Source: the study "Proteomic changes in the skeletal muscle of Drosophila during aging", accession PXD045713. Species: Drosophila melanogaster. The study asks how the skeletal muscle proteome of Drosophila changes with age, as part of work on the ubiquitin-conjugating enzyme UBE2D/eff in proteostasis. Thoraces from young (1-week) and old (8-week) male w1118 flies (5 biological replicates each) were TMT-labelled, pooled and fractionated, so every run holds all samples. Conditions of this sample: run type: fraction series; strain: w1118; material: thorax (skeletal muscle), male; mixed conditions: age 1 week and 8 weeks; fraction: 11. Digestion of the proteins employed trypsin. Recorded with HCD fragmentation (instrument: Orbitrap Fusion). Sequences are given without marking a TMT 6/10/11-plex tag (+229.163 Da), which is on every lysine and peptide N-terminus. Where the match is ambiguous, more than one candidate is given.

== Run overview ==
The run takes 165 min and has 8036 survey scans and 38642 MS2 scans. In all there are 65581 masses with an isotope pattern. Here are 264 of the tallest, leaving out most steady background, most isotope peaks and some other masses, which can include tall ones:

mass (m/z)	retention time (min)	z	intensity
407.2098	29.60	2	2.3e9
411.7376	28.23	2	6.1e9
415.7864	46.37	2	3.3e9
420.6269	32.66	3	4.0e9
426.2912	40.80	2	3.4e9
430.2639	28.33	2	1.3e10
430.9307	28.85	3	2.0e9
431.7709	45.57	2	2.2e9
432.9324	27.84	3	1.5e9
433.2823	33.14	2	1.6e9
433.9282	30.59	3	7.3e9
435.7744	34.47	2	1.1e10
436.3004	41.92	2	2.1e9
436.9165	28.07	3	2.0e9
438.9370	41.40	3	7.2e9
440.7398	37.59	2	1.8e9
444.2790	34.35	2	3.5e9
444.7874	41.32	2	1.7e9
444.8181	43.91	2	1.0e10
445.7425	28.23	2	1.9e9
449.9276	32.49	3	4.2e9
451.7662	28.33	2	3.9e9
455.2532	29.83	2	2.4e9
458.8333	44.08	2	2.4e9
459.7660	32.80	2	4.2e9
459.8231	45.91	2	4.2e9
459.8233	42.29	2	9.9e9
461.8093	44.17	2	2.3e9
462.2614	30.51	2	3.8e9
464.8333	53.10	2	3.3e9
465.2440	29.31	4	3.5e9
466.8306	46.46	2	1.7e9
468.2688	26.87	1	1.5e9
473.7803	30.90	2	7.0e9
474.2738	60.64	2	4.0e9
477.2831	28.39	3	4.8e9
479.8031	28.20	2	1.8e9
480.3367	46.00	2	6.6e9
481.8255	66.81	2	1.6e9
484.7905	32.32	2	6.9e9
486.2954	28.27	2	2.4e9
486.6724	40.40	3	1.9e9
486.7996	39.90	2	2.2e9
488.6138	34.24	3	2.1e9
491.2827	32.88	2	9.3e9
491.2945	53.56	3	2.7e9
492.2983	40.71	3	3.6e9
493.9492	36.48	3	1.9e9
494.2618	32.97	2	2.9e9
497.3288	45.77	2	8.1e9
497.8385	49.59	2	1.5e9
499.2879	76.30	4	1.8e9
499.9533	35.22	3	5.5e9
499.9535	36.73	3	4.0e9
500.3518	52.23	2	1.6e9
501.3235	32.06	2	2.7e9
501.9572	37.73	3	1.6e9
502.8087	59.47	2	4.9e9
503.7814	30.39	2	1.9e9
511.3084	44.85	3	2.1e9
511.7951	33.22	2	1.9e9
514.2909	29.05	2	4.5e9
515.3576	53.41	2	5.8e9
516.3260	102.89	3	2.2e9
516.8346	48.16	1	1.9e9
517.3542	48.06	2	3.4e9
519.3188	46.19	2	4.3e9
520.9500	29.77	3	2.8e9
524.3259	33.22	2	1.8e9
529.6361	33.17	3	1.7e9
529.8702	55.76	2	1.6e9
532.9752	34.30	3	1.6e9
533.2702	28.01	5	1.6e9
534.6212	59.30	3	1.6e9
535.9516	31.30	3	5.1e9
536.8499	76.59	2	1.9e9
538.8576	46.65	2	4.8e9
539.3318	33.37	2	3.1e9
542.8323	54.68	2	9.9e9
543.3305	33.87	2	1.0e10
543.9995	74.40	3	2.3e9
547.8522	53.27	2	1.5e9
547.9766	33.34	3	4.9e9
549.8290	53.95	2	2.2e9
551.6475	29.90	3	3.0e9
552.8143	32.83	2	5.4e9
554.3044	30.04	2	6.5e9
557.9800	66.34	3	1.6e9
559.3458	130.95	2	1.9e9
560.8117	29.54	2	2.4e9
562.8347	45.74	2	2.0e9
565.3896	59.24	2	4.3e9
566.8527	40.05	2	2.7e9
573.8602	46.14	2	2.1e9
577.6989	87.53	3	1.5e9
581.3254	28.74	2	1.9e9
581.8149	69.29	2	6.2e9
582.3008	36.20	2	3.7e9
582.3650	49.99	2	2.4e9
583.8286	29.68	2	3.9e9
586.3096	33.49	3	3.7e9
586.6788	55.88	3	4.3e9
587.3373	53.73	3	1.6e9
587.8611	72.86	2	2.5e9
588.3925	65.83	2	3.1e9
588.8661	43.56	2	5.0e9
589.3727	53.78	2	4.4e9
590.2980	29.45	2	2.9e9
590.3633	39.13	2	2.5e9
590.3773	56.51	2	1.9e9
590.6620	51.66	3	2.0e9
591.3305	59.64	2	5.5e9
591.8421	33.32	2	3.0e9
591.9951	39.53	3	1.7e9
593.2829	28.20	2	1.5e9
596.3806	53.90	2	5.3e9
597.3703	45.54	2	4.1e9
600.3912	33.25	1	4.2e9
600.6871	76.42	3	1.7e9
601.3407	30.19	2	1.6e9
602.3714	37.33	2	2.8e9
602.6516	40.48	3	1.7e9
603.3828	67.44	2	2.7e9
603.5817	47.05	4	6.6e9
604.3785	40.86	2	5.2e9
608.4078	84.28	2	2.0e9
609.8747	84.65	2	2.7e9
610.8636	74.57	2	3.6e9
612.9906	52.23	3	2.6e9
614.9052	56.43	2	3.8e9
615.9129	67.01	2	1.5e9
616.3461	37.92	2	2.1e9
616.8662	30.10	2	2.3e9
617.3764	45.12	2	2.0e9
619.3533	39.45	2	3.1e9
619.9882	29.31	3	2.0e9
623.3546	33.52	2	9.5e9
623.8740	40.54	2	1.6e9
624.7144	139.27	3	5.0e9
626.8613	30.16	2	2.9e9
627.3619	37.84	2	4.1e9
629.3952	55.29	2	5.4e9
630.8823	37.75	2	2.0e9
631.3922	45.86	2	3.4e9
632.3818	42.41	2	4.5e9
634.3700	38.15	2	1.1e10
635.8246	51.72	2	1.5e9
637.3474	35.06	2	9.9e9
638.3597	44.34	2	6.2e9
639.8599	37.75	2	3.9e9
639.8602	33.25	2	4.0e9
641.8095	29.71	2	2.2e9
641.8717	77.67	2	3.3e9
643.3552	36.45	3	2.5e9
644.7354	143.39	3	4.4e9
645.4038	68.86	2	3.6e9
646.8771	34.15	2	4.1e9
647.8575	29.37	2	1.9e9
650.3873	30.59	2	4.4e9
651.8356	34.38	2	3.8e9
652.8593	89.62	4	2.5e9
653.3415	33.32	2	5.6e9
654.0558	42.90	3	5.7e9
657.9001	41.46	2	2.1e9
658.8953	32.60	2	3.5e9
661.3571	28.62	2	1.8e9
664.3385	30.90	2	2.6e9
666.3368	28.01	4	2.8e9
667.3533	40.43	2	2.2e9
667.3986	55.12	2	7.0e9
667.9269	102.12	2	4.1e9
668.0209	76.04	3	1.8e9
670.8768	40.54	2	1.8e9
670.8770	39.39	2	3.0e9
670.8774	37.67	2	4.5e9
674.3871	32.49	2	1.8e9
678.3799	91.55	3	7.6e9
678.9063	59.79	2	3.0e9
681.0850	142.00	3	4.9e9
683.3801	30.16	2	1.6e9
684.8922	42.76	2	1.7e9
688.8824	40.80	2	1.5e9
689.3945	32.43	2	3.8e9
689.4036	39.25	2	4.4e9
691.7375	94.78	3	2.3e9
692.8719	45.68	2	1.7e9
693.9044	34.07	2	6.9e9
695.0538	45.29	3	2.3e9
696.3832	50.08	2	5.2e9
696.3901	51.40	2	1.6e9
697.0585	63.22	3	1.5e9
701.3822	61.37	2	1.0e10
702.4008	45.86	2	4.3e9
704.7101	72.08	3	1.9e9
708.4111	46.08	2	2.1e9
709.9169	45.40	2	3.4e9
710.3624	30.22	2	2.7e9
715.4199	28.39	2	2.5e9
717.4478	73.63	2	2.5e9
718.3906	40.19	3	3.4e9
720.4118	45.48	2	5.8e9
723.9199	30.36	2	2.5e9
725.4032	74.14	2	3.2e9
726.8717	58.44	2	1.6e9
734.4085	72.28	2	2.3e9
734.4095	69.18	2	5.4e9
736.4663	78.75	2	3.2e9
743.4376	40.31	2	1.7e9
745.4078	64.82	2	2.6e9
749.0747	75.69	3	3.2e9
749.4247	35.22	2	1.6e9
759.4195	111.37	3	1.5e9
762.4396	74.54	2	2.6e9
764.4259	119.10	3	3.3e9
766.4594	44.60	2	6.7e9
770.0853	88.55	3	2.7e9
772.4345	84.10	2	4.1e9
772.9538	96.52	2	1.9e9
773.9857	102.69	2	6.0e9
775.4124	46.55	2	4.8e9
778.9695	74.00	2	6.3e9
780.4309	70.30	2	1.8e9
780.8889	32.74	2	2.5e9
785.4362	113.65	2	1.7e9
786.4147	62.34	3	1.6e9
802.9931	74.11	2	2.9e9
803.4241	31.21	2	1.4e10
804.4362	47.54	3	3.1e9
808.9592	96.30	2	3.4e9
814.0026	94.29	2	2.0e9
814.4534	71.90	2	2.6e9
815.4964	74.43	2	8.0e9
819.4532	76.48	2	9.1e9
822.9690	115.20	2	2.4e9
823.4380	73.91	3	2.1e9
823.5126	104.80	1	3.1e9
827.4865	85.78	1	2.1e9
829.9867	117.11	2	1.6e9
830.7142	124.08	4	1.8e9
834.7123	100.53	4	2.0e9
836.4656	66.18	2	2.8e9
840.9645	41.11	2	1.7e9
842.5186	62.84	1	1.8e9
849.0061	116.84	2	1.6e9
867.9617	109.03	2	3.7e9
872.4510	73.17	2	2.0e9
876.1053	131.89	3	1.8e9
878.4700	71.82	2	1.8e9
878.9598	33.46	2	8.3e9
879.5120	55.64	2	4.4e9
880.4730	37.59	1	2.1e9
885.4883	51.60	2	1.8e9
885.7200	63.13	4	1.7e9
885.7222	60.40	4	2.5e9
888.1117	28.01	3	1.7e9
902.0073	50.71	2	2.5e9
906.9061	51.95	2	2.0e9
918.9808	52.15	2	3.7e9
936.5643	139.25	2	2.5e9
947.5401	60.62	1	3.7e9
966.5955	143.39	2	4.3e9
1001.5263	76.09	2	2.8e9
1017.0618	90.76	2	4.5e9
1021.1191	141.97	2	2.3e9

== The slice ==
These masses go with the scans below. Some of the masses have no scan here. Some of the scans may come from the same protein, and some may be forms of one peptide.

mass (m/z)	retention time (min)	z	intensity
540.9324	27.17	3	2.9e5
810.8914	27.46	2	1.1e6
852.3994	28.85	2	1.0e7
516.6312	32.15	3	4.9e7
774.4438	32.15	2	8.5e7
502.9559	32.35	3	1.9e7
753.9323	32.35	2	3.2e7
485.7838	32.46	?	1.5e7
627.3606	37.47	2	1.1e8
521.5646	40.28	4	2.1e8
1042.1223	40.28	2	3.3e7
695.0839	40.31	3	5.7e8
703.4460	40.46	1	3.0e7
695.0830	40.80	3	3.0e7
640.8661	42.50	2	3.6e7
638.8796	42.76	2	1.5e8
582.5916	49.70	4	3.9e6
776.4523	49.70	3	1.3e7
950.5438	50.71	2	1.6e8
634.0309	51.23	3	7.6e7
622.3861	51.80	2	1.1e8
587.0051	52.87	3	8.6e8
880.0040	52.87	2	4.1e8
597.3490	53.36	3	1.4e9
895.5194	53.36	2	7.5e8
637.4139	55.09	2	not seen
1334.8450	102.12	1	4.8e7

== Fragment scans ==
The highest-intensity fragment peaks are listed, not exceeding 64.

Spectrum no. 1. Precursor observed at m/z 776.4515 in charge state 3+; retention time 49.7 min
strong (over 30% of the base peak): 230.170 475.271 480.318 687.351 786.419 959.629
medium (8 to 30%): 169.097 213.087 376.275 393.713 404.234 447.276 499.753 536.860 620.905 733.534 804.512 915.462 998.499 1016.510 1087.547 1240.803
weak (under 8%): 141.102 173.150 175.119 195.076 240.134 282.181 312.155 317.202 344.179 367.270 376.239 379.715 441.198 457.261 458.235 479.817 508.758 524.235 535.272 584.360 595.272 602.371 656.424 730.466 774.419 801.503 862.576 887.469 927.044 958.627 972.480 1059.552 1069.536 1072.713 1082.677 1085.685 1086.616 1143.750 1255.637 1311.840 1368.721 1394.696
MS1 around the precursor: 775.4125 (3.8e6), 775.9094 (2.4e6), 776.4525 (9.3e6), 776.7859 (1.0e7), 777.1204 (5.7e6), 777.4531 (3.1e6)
What each peak is:
y1 +K: 376.275
y2 +K: 733.534
y2^2: 367.270
y3 +E: 862.576
y4 +P: 959.629
y4^2: 480.318
y5 +I: 1072.713
y5^2: 536.860
y6 +A: 1143.750
y7 +P: 1240.803
y7^2: 620.905
y8 +A: 1311.840
y8^2: 656.424
y13^2: 927.044
b1 +S: 317.202
b2 +S: 404.234
b3 +A: 475.271
b5 +PD: 687.351
b6 +V: 786.419
b7 +E: 915.462
b8 +T: 1016.510
b9 +A: 1087.547
b11 +PA: 1255.637
b12 +I: 1368.721
b3-H2O: 457.261
b8-H2O: 998.499
b9-H2O: 1069.536
a2: 376.239
a3: 447.276
a7: 887.469
a9: 1059.552
internal AP-CO: 141.102
internal AP: 169.097
internal PD: 213.087
internal APA: 240.134
internal PAI: 282.181
internal PDV: 312.155
internal PDVE: 441.198
internal PEK: 584.360
tag ion: 230.170
Candidate: SSAPDVETAPAIPEKK
Estimated confidence: 0.99
Protein: Protein bangles and beads (bnb, P29746)

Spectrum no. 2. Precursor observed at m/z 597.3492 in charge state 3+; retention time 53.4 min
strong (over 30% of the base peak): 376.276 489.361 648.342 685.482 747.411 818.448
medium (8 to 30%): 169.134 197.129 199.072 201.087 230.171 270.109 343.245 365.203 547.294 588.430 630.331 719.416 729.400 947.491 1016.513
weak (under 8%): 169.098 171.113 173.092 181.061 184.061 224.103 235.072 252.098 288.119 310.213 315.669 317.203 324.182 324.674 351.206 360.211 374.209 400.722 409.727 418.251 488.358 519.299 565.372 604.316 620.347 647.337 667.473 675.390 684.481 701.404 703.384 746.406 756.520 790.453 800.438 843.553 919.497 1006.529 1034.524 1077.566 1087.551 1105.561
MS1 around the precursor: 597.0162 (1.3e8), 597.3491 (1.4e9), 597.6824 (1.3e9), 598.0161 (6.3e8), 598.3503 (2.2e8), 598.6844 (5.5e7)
What each peak is:
y1 +K: 376.276
y2 +L: 489.361
y3 +V: 588.430
y4 +P: 685.482
y4^2: 343.245
y5 +A: 756.520
y6 +S: 843.553
b1 +S: 317.203
b2 +T: 418.251
b3 +E: 547.294
b4 +T: 648.342
b5 +V: 747.411
b6 +A: 818.448
b7 +E: 947.491
b8 +S: 1034.524
b9 +A: 1105.561
y4-H2O: 667.473
b4-H2O: 630.331
b5-H2O: 729.400
b6-H2O: 800.438
b8-H2O: 1016.513
b9-H2O: 1087.551
a3: 519.299
a4: 620.347
a5: 719.416
a6: 790.453
a7: 919.497
a8: 1006.529
a9: 1077.566
internal AP: 169.098
internal PV-CO: 169.134
internal VA: 171.113
internal AE-CO: 173.092
internal PV: 197.129
internal AE: 201.087
internal AES-H2O: 270.109
internal AES: 288.119
internal PVL: 310.213
tag ion: 230.171
Candidate: STETVAESAPVLK
Estimated confidence: 0.99
Protein: Protein bangles and beads (bnb, P29746)

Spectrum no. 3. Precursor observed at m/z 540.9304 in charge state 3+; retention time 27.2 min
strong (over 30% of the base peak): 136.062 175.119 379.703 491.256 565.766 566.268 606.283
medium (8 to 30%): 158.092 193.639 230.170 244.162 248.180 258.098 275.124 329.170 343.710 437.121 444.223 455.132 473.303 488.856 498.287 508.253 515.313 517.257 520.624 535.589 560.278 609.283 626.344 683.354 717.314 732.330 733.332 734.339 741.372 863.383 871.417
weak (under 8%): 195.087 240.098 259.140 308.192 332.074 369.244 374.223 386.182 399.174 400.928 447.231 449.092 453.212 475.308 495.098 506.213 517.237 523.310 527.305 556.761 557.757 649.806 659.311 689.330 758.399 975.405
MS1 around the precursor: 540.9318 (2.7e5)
What each peak is:
y1 +R: 175.119
y4 +SQT: 491.256
y5 +D: 606.283
y6 +Q: 734.339
y7 +E: 863.383
b1^2 +R: 193.639
b2 +E: 515.313
b4 +QD: 758.399
b4^2: 379.703
b5^2 +E: 444.223
b6^2 +Q: 508.253
b7^2 +D: 565.766
b8^2 +S: 609.283
y1-NH3: 158.092
y2-NH3: 259.140
y6-NH3: 717.314
b2-NH3: 498.287
b3-NH3: 626.344
b4-NH3: 741.372
b7-H2O^2: 556.761
tag ion: 230.170
b7^2 13C: 566.268
Candidate: REQDEQDSQTR
Estimated confidence: 0.99
Protein: Uncharacterized protein, isoform T (CG3950, M9PDW8)

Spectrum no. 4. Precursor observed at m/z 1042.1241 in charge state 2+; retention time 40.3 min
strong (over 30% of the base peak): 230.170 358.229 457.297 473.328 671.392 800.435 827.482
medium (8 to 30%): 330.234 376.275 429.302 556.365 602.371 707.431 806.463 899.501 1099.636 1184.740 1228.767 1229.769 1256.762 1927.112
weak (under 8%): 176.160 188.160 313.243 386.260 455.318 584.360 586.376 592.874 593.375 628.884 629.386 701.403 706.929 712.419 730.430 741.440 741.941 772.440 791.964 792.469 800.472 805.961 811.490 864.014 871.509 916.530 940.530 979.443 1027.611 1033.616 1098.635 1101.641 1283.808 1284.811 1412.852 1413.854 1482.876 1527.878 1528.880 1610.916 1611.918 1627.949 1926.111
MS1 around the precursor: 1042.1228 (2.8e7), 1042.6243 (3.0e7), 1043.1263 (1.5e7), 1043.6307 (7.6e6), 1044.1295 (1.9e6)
What each peak is:
y1 +K: 376.275
y2 +P: 473.328
y3 +E: 602.371
y4 +Q: 730.430
y5 +P: 827.482
y6 +K: 1184.740
y6^2: 592.874
y7 +V: 1283.808
y8 +E: 1412.852
y8^2: 706.929
y9 +D: 1527.878
b1 +Q: 358.229
b2 +V: 457.297
b3 +V: 556.365
b4 +D: 671.392
b5 +E: 800.435
b6 +V: 899.501
b7 +K: 1256.762
b7^2: 628.884
b9^2 +PQ: 741.440
b10 +E: 1610.916
b10^2: 805.961
y2-H2O: 455.318
y3-H2O: 584.360
y4-H2O: 712.419
a1: 330.234
a2: 429.302
a5: 772.440
a6: 871.509
a7: 1228.767
precursor-NH3^2: 1033.616
internal EVK: 586.376
internal DEVK: 701.403
tag ion: 230.170
y6^2 13C: 593.375
b7^2 13C: 629.386
y8^2 13C: 707.431
b9^2 13C: 741.941
a7 13C: 1229.769
y7 13C: 1284.811
y8 13C: 1413.854
y9 13C: 1528.880
b10 13C: 1611.918
Candidate: QVVDEVKPQEPK
Estimated confidence: 0.99
Protein: Protein bangles and beads (bnb, P29746)

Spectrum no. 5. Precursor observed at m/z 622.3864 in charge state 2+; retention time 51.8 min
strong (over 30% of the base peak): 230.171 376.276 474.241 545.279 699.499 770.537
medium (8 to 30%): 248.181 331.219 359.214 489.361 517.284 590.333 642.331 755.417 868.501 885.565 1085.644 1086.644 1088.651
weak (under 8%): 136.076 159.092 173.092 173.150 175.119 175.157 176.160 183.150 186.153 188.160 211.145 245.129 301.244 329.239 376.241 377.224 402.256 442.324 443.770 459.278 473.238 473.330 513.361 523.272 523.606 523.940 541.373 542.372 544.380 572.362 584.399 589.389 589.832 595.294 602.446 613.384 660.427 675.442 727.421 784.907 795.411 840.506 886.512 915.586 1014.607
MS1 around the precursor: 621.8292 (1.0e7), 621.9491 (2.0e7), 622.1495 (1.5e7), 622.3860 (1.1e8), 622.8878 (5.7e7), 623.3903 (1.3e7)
What each peak is:
y1 +K: 376.276
y2 +L: 489.361
y3 +L: 602.446
y4 +P: 699.499
y5 +A: 770.537
y6 +D: 885.565
b1 +E: 359.214
b2 +D: 474.241
b3 +A: 545.279
b4 +P: 642.331
b5 +L: 755.417
b6 +L: 868.501
a1: 331.219
a3: 517.284
a5: 727.421
a6: 840.506
precursor-H2O^2: 613.384
internal PL-CO: 183.150
internal PL: 211.145
tag ion: 230.171
Candidate: EDAPLLK
Estimated confidence: 0.99
Protein: Uncharacterized protein, isoform T (CG3950, M9PDW8)

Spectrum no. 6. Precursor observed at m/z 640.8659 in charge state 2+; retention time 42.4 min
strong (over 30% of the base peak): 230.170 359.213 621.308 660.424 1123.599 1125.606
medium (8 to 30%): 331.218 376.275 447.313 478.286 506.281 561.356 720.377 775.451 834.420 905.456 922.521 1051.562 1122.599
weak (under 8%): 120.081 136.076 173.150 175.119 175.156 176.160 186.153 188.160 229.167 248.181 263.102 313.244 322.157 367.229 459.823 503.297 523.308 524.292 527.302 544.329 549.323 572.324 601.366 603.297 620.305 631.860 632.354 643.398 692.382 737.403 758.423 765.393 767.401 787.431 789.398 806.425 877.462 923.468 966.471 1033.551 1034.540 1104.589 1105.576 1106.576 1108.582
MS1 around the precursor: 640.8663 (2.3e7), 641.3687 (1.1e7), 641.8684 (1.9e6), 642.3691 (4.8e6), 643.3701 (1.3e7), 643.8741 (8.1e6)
What each peak is:
y1 +K: 376.275
y2 +A: 447.313
y3 +N: 561.356
y4 +V: 660.424
y5 +D: 775.451
y6 +F: 922.521
b1 +E: 359.213
b2 +F: 506.281
b3 +D: 621.308
b4 +V: 720.377
b5 +N: 834.420
b6 +A: 905.456
y3-NH3: 544.329
y4-NH3: 643.398
y5-NH3: 758.423
b3-H2O: 603.297
a1: 331.218
a2: 478.286
a4: 692.382
a5: 806.425
a6: 877.462
precursor-H2O^2: 631.860
precursor-NH3^2: 632.354
internal FD: 263.102
immonium F: 120.081
tag ion: 230.170
Candidate: EFDVNAK
Estimated confidence: 0.99
Protein: Uncharacterized protein, isoform T (CG3950, M9PDW8)

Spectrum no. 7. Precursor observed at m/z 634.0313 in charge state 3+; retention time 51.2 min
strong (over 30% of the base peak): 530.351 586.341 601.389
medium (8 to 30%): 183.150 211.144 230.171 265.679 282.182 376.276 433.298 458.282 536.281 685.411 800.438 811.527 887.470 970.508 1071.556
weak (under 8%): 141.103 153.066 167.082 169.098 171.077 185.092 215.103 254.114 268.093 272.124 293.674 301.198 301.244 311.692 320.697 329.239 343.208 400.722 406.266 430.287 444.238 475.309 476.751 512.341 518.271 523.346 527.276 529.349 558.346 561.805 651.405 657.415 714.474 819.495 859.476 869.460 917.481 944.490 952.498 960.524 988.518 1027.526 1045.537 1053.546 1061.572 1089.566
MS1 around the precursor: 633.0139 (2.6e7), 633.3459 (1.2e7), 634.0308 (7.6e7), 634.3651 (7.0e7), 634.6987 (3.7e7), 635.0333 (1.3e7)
What each peak is:
y1 +K: 376.276
y2 +G: 433.298
y3 +P: 530.351
y3^2: 265.679
y4 +A: 601.389
y4^2: 301.198
y5 +I: 714.474
y6 +P: 811.527
y6^2: 406.266
b1 +V: 329.239
b2 +E: 458.282
b3 +Q: 586.341
b4 +V: 685.411
b5 +D: 800.438
b6 +S: 887.470
b7 +T: 988.518
b8 +T: 1089.566
y3-H2O: 512.341
b6-H2O: 869.460
b7-H2O: 970.508
b8-H2O: 1071.556
a1: 301.244
a2: 430.287
a3: 558.346
a4: 657.415
a6: 859.476
a7: 960.524
a8: 1061.572
internal AP-CO: 141.103
internal AP: 169.098
internal PI-CO: 183.150
internal PI: 211.144
internal VD: 215.103
internal PIA: 282.182
tag ion: 230.171
Candidate: VEQVDSTTPIAPGK
Estimated confidence: 0.99
Protein: Uncharacterized protein, isoform T (CG3950, M9PDW8)

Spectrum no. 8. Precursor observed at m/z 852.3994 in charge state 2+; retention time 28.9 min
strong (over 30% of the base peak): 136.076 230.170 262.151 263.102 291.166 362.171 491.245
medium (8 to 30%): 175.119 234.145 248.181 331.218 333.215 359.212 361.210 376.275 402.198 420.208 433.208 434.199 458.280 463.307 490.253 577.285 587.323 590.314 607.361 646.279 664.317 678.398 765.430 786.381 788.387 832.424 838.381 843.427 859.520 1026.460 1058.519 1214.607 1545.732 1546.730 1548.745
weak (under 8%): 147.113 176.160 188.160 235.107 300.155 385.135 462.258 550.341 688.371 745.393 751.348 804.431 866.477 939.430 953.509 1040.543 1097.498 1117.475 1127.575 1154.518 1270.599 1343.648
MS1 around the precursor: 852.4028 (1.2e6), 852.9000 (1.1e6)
What each peak is:
y1 +R: 175.119
y2 +S: 262.151
y4 +GD: 434.199
y6 +PD: 646.279
y11: 1117.475
b1 +E: 359.212
b2 +V: 458.280
b3 +E: 587.323
b4 +T: 688.371
b5 +G: 745.393
b6 +S: 832.424
b8 +PE: 1058.519
b10 +PD: 1270.599
a1: 331.218
a6: 804.431
internal PDGD: 385.135
tag ion: 230.170
Candidate: EVETGSPEPDGDSR
Estimated confidence: 0.99
Protein: Uncharacterized protein, isoform T (CG3950, M9PDW8)

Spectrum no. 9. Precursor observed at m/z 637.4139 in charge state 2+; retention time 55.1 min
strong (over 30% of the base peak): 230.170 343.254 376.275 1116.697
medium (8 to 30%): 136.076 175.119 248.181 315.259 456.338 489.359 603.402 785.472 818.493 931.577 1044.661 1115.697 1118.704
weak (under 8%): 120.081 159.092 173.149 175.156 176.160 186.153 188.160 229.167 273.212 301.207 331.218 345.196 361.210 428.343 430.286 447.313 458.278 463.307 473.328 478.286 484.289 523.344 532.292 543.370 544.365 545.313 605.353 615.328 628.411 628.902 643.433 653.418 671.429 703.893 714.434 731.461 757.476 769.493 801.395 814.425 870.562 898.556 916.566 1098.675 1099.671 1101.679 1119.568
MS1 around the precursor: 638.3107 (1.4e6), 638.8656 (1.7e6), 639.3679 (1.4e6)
What each peak is:
y1 +K: 376.275
y2 +L: 489.359
y3 +N: 603.402
y4 +Q: 731.461
y5 +S: 818.493
y6 +I: 931.577
b1 +L: 343.254
b2 +I: 456.338
b3 +S: 543.370
b4 +Q: 671.429
b5 +N: 785.472
b6 +L: 898.556
y4-NH3: 714.434
b4-H2O: 653.418
a1: 315.259
a2: 428.343
a4: 643.433
a5: 757.476
a6: 870.562
precursor-H2O^2: 628.411
precursor-NH3^2: 628.902
tag ion: 230.170
Candidate: LISQNLK
Estimated confidence: 0.95
Protein: LD10135p (A16, Q9VK43)

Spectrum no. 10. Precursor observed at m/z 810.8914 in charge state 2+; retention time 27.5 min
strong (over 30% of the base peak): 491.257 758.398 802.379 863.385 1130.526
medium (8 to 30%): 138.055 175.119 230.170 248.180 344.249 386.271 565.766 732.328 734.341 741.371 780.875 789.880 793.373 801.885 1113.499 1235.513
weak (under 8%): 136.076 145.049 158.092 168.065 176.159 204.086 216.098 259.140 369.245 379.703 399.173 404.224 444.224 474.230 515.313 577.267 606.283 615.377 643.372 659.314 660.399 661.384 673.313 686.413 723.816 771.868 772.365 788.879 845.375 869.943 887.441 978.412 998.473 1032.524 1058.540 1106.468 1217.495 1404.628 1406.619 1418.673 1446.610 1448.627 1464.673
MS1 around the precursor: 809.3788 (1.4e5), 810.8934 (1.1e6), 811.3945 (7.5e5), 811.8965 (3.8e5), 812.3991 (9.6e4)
The same neutral mass as scan 3, at another charge and at about the same time. Shared peaks include that scan's b4, b5^2, b7^2, y1, y4, y5, y6 and y7.
What each peak is:
y1 +R: 175.119
y3 +QT: 404.224
y4 +S: 491.257
y5 +D: 606.283
y6 +Q: 734.341
y7 +E: 863.385
y8 +D: 978.412
y9 +Q: 1106.468
y10 +E: 1235.513
b1 +R: 386.271
b2 +E: 515.313
b3 +Q: 643.372
b4 +D: 758.398
b5 +E: 887.441
b5^2: 444.224
b7 +QD: 1130.526
b7^2: 565.766
b9^2 +SQ: 673.313
y1-NH3: 158.092
y2-NH3: 259.140
y4-NH3: 474.230
y7-H2O: 845.375
y10-H2O: 1217.495
b4-NH3: 741.371
b6-NH3: 998.473
b7-NH3: 1113.499
a3: 615.377
precursor-H2O^2: 801.885
precursor-NH3^2: 802.379
internal SQ: 216.098
tag ion: 230.170
Candidate: REQDEQDSQTR
Estimated confidence: 0.99
Protein: Uncharacterized protein, isoform T (CG3950, M9PDW8)

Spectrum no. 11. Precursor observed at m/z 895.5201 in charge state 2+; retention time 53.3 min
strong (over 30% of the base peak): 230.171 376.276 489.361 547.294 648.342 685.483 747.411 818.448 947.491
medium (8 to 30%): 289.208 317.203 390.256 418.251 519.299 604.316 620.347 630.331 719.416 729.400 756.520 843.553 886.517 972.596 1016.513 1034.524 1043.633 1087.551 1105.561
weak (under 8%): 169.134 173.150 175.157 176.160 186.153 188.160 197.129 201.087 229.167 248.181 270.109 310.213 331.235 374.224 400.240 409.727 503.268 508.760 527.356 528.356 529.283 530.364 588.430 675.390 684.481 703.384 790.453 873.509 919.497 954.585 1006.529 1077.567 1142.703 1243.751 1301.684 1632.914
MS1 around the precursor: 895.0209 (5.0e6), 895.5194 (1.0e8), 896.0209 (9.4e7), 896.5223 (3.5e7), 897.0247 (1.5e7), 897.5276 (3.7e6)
Same neutral mass as scan 2, in a different charge state and at about the same time. Recurring here: that scan's b8, b9, y1, y2, y3, y4, y5 and y6.
What each peak is:
y1 +K: 376.276
y2 +L: 489.361
y3 +V: 588.430
y4 +P: 685.483
y5 +A: 756.520
y6 +S: 843.553
y7 +E: 972.596
y8 +A: 1043.633
y9 +V: 1142.703
y10 +T: 1243.751
b1 +S: 317.203
b2 +T: 418.251
b3 +E: 547.294
b4 +T: 648.342
b5 +V: 747.411
b6 +A: 818.448
b7 +E: 947.491
b8 +S: 1034.524
b9 +A: 1105.561
b11 +PV: 1301.684
y7-H2O: 954.585
b2-H2O: 400.240
b3-H2O: 529.283
b4-H2O: 630.331
b5-H2O: 729.400
b8-H2O: 1016.513
b9-H2O: 1087.551
a1: 289.208
a2: 390.256
a3: 519.299
a4: 620.347
a5: 719.416
a6: 790.453
a7: 919.497
a8: 1006.529
a9: 1077.567
precursor-H2O^2: 886.517
internal PV-CO: 169.134
internal PV: 197.129
internal AE: 201.087
internal PVL: 310.213
tag ion: 230.171
Candidate: STETVAESAPVLK
Estimated confidence: 0.99
Protein: Protein bangles and beads (bnb, P29746)

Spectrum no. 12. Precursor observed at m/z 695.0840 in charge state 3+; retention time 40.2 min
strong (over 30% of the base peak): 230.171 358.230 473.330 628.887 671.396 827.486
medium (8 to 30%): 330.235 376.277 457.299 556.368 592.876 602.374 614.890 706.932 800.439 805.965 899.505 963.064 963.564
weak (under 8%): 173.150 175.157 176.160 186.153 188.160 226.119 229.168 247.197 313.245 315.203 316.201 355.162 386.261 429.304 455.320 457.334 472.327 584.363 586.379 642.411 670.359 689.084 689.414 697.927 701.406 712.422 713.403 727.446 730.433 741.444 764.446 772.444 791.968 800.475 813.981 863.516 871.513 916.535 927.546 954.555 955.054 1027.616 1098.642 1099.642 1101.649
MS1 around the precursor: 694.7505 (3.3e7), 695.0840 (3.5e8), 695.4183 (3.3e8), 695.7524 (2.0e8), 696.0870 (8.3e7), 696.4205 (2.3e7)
Same neutral mass as scan 4, at another charge and at about the same time. Recurring here: that scan's b10^2, y1, y2, y3, y4, y5, y6^2 and y8^2.
What each peak is:
y1 +K: 376.277
y2 +P: 473.330
y3 +E: 602.374
y4 +Q: 730.433
y5 +P: 827.486
y6^2 +K: 592.876
y7^2 +V: 642.411
y8^2 +E: 706.932
y9^2 +D: 764.446
y10^2 +V: 813.981
y11^2 +V: 863.516
b1 +Q: 358.230
b2 +V: 457.299
b3 +V: 556.368
b4 +D: 671.396
b5 +E: 800.439
b6 +V: 899.505
b7^2 +K: 628.887
b9^2 +PQ: 741.444
b10^2 +E: 805.965
y2-H2O: 455.320
y3-H2O: 584.363
y4-H2O: 712.422
y4-NH3: 713.403
y8-H2O^2: 697.927
a1: 330.235
a2: 429.304
a5: 772.444
a6: 871.513
precursor-H2O^3: 689.084
precursor-NH3^3: 689.414
internal PQ: 226.119
internal PQE: 355.162
internal VK: 457.334
internal EVK: 586.379
internal DEVK: 701.406
tag ion: 230.171
Candidate: QVVDEVKPQEPK
Estimated confidence: 0.99
Protein: Protein bangles and beads (bnb, P29746)

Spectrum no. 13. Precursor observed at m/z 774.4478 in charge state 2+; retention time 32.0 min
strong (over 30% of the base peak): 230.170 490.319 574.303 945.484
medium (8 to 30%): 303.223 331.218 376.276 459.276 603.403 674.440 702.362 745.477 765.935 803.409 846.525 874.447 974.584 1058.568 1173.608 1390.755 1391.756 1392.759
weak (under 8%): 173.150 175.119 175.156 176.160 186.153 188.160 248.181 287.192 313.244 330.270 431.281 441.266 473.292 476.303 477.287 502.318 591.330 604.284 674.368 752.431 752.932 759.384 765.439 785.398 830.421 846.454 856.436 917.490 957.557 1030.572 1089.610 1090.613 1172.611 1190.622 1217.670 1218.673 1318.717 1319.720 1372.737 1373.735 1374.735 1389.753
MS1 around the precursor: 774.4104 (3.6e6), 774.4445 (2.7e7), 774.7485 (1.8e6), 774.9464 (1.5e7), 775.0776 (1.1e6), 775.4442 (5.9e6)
What each peak is:
y1 +K: 376.276
y2 +N: 490.319
y3 +I: 603.403
y4 +A: 674.440
y5 +A: 745.477
y6 +T: 846.525
y7 +Q: 974.584
y8 +D: 1089.610
y9 +Q: 1217.670
b1 +T: 331.218
b2 +Q: 459.276
b3 +D: 574.303
b4 +Q: 702.362
b5 +T: 803.409
b6 +A: 874.447
b7 +A: 945.484
b8 +I: 1058.568
b9 +N: 1172.611
y2-NH3: 473.292
y7-NH3: 957.557
b2-H2O: 441.266
b5-H2O: 785.398
b6-H2O: 856.436
a1: 303.223
a2: 431.281
a4: 674.368
a6: 846.454
a7: 917.490
a8: 1030.572
precursor-H2O^2: 765.439
precursor-NH3^2: 765.935
tag ion: 230.170
y8 13C: 1090.613
y9 13C: 1218.673
Candidate: TQDQTAAINK
Estimated confidence: 0.90
Protein: NF-kappa-B inhibitor cactus (cact, Q03017)

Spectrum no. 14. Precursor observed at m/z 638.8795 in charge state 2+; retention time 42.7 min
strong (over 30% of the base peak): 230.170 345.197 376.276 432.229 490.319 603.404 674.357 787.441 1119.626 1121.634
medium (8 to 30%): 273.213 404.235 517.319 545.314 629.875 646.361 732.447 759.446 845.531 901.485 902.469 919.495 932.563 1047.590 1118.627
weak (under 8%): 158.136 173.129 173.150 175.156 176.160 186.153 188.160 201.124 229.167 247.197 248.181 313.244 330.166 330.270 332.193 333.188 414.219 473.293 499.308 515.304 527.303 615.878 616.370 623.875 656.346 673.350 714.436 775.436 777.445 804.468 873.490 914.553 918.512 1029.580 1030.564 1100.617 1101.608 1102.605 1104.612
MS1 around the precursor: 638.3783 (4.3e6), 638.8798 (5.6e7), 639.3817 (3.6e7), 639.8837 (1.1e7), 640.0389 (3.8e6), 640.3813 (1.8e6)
What each peak is:
y1 +K: 376.276
y2 +N: 490.319
y3 +I: 603.404
y4 +E: 732.447
y5 +L: 845.531
y6 +S: 932.563
b1 +D: 345.197
b2 +S: 432.229
b3 +L: 545.314
b4 +E: 674.357
b5 +I: 787.441
b6 +N: 901.485
y2-NH3: 473.293
y4-H2O: 714.436
y6-H2O: 914.553
b2-H2O: 414.219
b3-H2O: 527.303
b4-H2O: 656.346
a2: 404.235
a3: 517.319
a4: 646.361
a5: 759.446
a6: 873.490
precursor-H2O^2: 629.875
internal SL-CO: 173.129
internal SL: 201.124
internal SLE: 330.166
tag ion: 230.170
Candidate: DSLEINK
Estimated confidence: 0.99
Protein: Uncharacterized protein, isoform T (CG3950, M9PDW8)

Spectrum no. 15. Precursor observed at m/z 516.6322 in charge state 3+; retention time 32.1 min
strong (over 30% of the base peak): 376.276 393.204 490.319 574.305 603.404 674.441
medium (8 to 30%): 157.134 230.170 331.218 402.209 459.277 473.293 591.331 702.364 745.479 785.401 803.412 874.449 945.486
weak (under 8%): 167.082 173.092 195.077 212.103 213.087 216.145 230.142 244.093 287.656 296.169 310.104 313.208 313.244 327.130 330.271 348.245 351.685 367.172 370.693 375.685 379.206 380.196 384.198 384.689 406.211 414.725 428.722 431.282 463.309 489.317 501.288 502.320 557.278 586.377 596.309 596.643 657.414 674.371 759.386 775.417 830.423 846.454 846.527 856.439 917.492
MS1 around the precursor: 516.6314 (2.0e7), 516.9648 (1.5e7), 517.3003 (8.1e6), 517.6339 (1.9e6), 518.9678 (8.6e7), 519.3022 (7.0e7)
Same neutral mass as scan 13, in a different charge state and at about the same time. The peaks in common include scan 13's b6, b7, y1, y2, y3, y4, y5 and y6.
What each peak is:
y1 +K: 376.276
y2 +N: 490.319
y3 +I: 603.404
y4 +A: 674.441
y5 +A: 745.479
y6 +T: 846.527
b1 +T: 331.218
b2 +Q: 459.277
b3 +D: 574.305
b4 +Q: 702.364
b5 +T: 803.412
b6 +A: 874.449
b7 +A: 945.486
y2-NH3: 473.293
y3-NH3: 586.377
y4-NH3: 657.414
b3-NH3: 557.278
b5-H2O: 785.401
b6-H2O: 856.439
a2: 431.282
a4: 674.371
a5: 775.417
a6: 846.454
a7: 917.492
internal TA: 173.092
internal QD: 244.093
tag ion: 230.170
Candidate: TQDQTAAINK
Estimated confidence: 0.99
Protein: NF-kappa-B inhibitor cactus (cact, Q03017)

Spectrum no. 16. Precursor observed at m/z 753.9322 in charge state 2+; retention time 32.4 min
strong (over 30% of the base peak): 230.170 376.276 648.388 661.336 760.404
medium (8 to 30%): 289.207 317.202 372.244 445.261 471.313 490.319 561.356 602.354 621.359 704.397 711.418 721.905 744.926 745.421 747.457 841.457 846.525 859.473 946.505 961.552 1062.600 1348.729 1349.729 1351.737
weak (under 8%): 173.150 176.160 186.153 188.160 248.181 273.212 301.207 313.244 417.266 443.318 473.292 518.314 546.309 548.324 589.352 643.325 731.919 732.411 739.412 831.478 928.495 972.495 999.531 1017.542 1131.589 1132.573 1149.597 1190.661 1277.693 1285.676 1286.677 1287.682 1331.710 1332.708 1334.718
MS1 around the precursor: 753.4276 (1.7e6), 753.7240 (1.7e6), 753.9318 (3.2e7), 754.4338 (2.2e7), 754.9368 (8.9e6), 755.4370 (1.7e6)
What each peak is:
y1 +K: 376.276
y2 +N: 490.319
y3 +A: 561.356
y4 +S: 648.388
y5 +V: 747.457
y6 +V: 846.525
y7 +D: 961.552
y8 +T: 1062.600
y9 +Q: 1190.661
b1 +S: 317.202
b2 +Q: 445.261
b3 +T: 546.309
b4 +D: 661.336
b5 +V: 760.404
b6 +V: 859.473
b7 +S: 946.505
b8 +A: 1017.542
b9 +N: 1131.589
y2-NH3: 473.292
b4-H2O: 643.325
b6-H2O: 841.457
b7-H2O: 928.495
b8-H2O: 999.531
a1: 289.207
a2: 417.266
a3: 518.314
a5: 732.411
a6: 831.478
precursor-H2O^2: 744.926
precursor-NH3^2: 745.421
tag ion: 230.170
Candidate: SQTDVVSANK
Estimated confidence: 0.99
Protein: Nucleoprotein TPR (Mgtor, A1Z8P9)

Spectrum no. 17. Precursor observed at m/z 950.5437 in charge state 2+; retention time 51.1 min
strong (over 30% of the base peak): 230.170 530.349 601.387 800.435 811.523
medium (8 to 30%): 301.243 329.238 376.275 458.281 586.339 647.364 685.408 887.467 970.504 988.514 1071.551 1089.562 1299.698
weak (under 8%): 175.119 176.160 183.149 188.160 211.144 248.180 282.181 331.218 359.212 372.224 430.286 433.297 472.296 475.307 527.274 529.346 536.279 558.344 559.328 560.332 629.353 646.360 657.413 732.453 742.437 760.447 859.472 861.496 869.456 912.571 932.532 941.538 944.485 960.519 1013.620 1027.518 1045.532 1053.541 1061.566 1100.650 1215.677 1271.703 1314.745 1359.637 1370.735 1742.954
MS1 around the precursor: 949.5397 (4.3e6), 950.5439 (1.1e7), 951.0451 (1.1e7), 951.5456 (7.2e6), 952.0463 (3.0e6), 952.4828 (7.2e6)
Same neutral mass as scan 7, in a different charge state and at about the same time. Recurring here: scan 7's b6, b7, b8, y1, y2, y3, y4 and y6.
What each peak is:
y1 +K: 376.275
y2 +G: 433.297
y3 +P: 530.349
y4 +A: 601.387
y6 +PI: 811.523
y7 +T: 912.571
y8 +T: 1013.620
y9 +S: 1100.650
y10 +D: 1215.677
y11 +V: 1314.745
b1 +V: 329.238
b2 +E: 458.281
b3 +Q: 586.339
b4 +V: 685.408
b5 +D: 800.435
b6 +S: 887.467
b7 +T: 988.514
b8 +T: 1089.562
b10 +PI: 1299.698
b11 +A: 1370.735
b6-H2O: 869.456
b7-H2O: 970.504
b8-H2O: 1071.551
a1: 301.243
a2: 430.286
a3: 558.344
a4: 657.413
a6: 859.472
a7: 960.519
a8: 1061.566
a10: 1271.703
precursor-H2O^2: 941.538
internal PI-CO: 183.149
internal PI: 211.144
internal PIA: 282.181
tag ion: 230.170
Candidate: VEQVDSTTPIAPGK
Estimated confidence: 0.99
Protein: Uncharacterized protein, isoform T (CG3950, M9PDW8)

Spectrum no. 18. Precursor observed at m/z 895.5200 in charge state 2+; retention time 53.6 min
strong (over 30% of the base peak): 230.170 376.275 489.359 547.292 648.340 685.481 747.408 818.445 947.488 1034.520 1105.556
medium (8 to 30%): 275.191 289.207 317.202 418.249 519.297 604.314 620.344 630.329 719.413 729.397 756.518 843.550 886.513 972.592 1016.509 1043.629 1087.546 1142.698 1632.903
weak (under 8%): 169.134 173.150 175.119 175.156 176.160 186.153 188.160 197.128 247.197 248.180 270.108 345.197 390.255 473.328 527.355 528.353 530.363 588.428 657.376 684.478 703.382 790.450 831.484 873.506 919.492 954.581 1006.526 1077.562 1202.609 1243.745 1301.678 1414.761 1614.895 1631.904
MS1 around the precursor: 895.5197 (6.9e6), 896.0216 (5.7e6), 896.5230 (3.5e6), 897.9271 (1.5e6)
Same precursor as scan 11 and at about the same time. The peaks in common include that scan's y3, y4, y5, y6, y7, y8, y9 and y10.
What each peak is:
y1 +K: 376.275
y2 +L: 489.359
y3 +V: 588.428
y4 +P: 685.481
y5 +A: 756.518
y6 +S: 843.550
y7 +E: 972.592
y8 +A: 1043.629
y9 +V: 1142.698
y10 +T: 1243.745
b1 +S: 317.202
b2 +T: 418.249
b3 +E: 547.292
b4 +T: 648.340
b5 +V: 747.408
b6 +A: 818.445
b7 +E: 947.488
b8 +S: 1034.520
b9 +A: 1105.556
b10 +P: 1202.609
b11 +V: 1301.678
b12 +L: 1414.761
y7-H2O: 954.581
b4-H2O: 630.329
b5-H2O: 729.397
b8-H2O: 1016.509
b9-H2O: 1087.546
a1: 289.207
a2: 390.255
a3: 519.297
a4: 620.344
a5: 719.413
a6: 790.450
a7: 919.492
a8: 1006.526
a9: 1077.562
precursor-H2O^2: 886.513
internal PV-CO: 169.134
internal PV: 197.128
tag ion: 230.170
Candidate: STETVAESAPVLK
Estimated confidence: 0.99
Protein: Protein bangles and beads (bnb, P29746)

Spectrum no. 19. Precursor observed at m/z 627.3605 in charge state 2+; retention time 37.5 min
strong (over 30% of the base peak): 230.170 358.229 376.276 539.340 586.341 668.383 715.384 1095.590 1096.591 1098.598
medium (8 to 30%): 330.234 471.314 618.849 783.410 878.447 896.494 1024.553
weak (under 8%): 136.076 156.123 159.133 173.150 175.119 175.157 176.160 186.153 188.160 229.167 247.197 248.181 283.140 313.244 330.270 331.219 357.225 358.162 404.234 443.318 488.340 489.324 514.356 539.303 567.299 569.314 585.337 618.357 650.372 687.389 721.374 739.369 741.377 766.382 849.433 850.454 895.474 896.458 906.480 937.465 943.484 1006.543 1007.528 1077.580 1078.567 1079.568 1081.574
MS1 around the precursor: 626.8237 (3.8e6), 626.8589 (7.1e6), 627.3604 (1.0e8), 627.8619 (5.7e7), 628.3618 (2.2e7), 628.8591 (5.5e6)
What each peak is:
y1 +K: 376.276
y2 +Y: 539.340
y3 +E: 668.383
y4 +D: 783.410
b3 +AAV: 471.314
b4 +D: 586.341
b5 +E: 715.384
b6 +Y: 878.447
y3-H2O: 650.372
y4-NH3: 766.382
a3: 443.318
a5: 687.389
a6: 850.454
precursor-H2O^2: 618.357
precursor-NH3^2: 618.849
immonium Y: 136.076
tag ion: 230.170
Candidate: AAVDEYK
Estimated confidence: 0.80
Protein: Cilia- and flagella-associated protein 45 (Dmel\CG5062, Q9W4E4), if the peptide is right

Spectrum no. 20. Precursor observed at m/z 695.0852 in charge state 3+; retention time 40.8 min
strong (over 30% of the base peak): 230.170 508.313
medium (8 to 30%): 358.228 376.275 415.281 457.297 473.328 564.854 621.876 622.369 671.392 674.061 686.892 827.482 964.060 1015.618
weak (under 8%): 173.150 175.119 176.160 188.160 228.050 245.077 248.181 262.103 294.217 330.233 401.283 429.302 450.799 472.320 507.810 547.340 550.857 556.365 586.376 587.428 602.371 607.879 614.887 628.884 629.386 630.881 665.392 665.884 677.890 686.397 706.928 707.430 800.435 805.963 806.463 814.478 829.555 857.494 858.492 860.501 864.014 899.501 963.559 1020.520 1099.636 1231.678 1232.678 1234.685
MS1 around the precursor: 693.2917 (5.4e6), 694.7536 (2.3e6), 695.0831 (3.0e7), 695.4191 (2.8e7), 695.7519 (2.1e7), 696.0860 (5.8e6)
Same neutral mass as scan 4, in a different charge state. The peaks in common include scan 4's b6, b7^2, b10^2, y1, y2, y3, y5 and y8^2.
What each peak is:
y1 +K: 376.275
y2 +P: 473.328
y3 +E: 602.371
y5 +PQ: 827.482
y8^2 +EVK: 706.928
b1 +Q: 358.228
b2 +V: 457.297
b3 +V: 556.365
b4 +D: 671.392
b5 +E: 800.435
b6 +V: 899.501
b7^2 +K: 628.884
b10^2 +PQE: 805.963
a1: 330.233
a2: 429.302
internal EVK: 586.376
tag ion: 230.170
b7^2 13C: 629.386
y8^2 13C: 707.430
b10^2 13C: 806.463
Candidate: QVVDEVKPQEPK
Estimated confidence: 0.99
Protein: Protein bangles and beads (bnb, P29746)

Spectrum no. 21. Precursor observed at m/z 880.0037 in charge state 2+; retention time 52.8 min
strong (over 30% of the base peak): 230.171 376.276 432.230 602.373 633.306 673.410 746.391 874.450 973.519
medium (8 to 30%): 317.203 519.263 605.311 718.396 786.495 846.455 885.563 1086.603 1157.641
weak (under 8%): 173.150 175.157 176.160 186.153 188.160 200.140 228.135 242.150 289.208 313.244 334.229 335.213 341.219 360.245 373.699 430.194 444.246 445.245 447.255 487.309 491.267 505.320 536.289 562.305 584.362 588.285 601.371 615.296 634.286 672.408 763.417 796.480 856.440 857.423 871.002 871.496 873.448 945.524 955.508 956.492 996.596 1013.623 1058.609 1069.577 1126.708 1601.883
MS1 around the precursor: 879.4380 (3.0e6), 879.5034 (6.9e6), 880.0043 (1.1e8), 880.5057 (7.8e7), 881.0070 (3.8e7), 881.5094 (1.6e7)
What each peak is:
y1 +K: 376.276
y2 +E: 505.320
y3 +P: 602.373
y4 +A: 673.410
y5 +I: 786.495
y6 +V: 885.563
y7 +Q: 1013.623
y8 +I: 1126.708
b1 +S: 317.203
b2 +D: 432.230
b3 +S: 519.263
b4 +N: 633.306
b5 +I: 746.391
b6 +Q: 874.450
b7 +V: 973.519
b8 +I: 1086.603
b9 +A: 1157.641
y2-H2O: 487.309
y3-H2O: 584.362
y7-NH3: 996.596
b4-H2O: 615.296
b6-H2O: 856.440
b6-NH3: 857.423
b7-H2O: 955.508
b7-NH3: 956.492
b8-NH3: 1069.577
a1: 289.208
a3: 491.267
a4: 605.311
a5: 718.396
a6: 846.455
a7: 945.524
a8: 1058.609
precursor-H2O^2: 871.002
precursor-NH3^2: 871.496
internal NI-CO: 200.140
internal NI: 228.135
internal IQ: 242.150
internal IQV: 341.219
internal DSNI: 430.194
tag ion: 230.171
Candidate: SDSNIQVIAPEK
Estimated confidence: 0.99
Protein: Protein bangles and beads (bnb, P29746)

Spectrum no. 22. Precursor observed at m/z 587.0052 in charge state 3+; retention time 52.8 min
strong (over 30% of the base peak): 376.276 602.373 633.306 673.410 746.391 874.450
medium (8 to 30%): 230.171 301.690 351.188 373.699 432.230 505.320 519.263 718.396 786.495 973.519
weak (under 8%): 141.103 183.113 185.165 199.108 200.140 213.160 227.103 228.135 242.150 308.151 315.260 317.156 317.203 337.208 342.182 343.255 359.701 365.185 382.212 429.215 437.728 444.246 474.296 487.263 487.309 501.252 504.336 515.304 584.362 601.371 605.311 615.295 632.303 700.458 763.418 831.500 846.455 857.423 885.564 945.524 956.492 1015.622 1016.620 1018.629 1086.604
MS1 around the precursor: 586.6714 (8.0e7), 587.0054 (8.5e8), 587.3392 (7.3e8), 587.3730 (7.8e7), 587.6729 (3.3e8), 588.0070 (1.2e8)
Same neutral mass as scan 21, in a different charge state and at about the same time. Shared peaks include scan 21's b7, b8, y1, y2, y3, y4, y5 and y6.
What each peak is:
y1 +K: 376.276
y2 +E: 505.320
y3 +P: 602.373
y3^2: 301.690
y4 +A: 673.410
y4^2: 337.208
y5 +I: 786.495
y6 +V: 885.564
b1 +S: 317.203
b2 +D: 432.230
b3 +S: 519.263
b4 +N: 633.306
b5 +I: 746.391
b6 +Q: 874.450
b7 +V: 973.519
b8 +I: 1086.604
y2-H2O: 487.309
y3-H2O: 584.362
b3-H2O: 501.252
b4-H2O: 615.295
b6-NH3: 857.423
b7-NH3: 956.492
a4: 605.311
a5: 718.396
a6: 846.455
a7: 945.524
internal VI-CO: 185.165
internal PE-CO: 199.108
internal NI-CO: 200.140
internal VI: 213.160
internal PE: 227.103
internal NI: 228.135
internal IQ: 242.150
tag ion: 230.171
Candidate: SDSNIQVIAPEK
Estimated confidence: 0.99
Protein: Protein bangles and beads (bnb, P29746)

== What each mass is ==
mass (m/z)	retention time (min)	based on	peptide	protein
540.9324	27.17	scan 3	REQDEQDSQTR	Uncharacterized protein, isoform T (M9PDW8)
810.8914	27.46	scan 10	REQDEQDSQTR	Uncharacterized protein, isoform T (M9PDW8)
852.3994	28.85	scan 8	EVETGSPEPDGDSR	Uncharacterized protein, isoform T (M9PDW8)
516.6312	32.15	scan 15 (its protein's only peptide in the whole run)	TQDQTAAINK	cact (rests on one peptide)
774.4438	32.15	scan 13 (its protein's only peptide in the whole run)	TQDQTAAINK	cact (rests on one peptide)
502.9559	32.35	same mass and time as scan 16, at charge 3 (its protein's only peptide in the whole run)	SQTDVVSANK	Mgtor (rests on one peptide)
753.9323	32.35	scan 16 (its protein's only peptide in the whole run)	SQTDVVSANK	Mgtor (rests on one peptide)
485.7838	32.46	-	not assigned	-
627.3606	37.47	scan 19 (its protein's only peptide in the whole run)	AAVDEYK (uncertain)	Cilia- and flagella-associated protein 45 (Q9W4E4), if the peptide is right (rests on one peptide)
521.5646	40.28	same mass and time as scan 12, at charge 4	QVVDEVKPQEPK	bnb
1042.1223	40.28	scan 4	QVVDEVKPQEPK	bnb
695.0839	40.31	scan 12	QVVDEVKPQEPK	bnb
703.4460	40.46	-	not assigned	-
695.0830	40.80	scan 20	QVVDEVKPQEPK	bnb
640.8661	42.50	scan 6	EFDVNAK	Uncharacterized protein, isoform T (M9PDW8)
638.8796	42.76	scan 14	DSLEINK	Uncharacterized protein, isoform T (M9PDW8)
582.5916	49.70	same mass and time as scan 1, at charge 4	SSAPDVETAPAIPEKK	bnb
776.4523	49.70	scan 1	SSAPDVETAPAIPEKK	bnb
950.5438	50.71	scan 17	VEQVDSTTPIAPGK	Uncharacterized protein, isoform T (M9PDW8)
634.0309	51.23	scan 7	VEQVDSTTPIAPGK	Uncharacterized protein, isoform T (M9PDW8)
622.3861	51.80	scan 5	EDAPLLK	Uncharacterized protein, isoform T (M9PDW8)
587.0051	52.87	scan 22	SDSNIQVIAPEK	bnb
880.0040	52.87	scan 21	SDSNIQVIAPEK	bnb
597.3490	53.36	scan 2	STETVAESAPVLK	bnb
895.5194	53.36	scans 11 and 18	STETVAESAPVLK	bnb
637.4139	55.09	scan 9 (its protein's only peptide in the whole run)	LISQNLK	A16 (rests on one peptide)
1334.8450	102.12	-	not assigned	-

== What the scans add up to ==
- Scans 1, 2, 4, 11, 12, 18, 20, 21 and 22: 4 peptides of Protein bangles and beads (bnb, P29746). These scans cover residues 102-117, 176-187, 256-267 and 302-314 of its 442 residues.
- Scans 3, 5, 6, 7, 8, 10, 14 and 17: 6 peptides of Uncharacterized protein, isoform T (CG3950, M9PDW8). These scans cover residues 424-434, 1981-1987, 2536-2542, 2693-2706, 3472-3485 and 4683-4689 of its 5182 residues.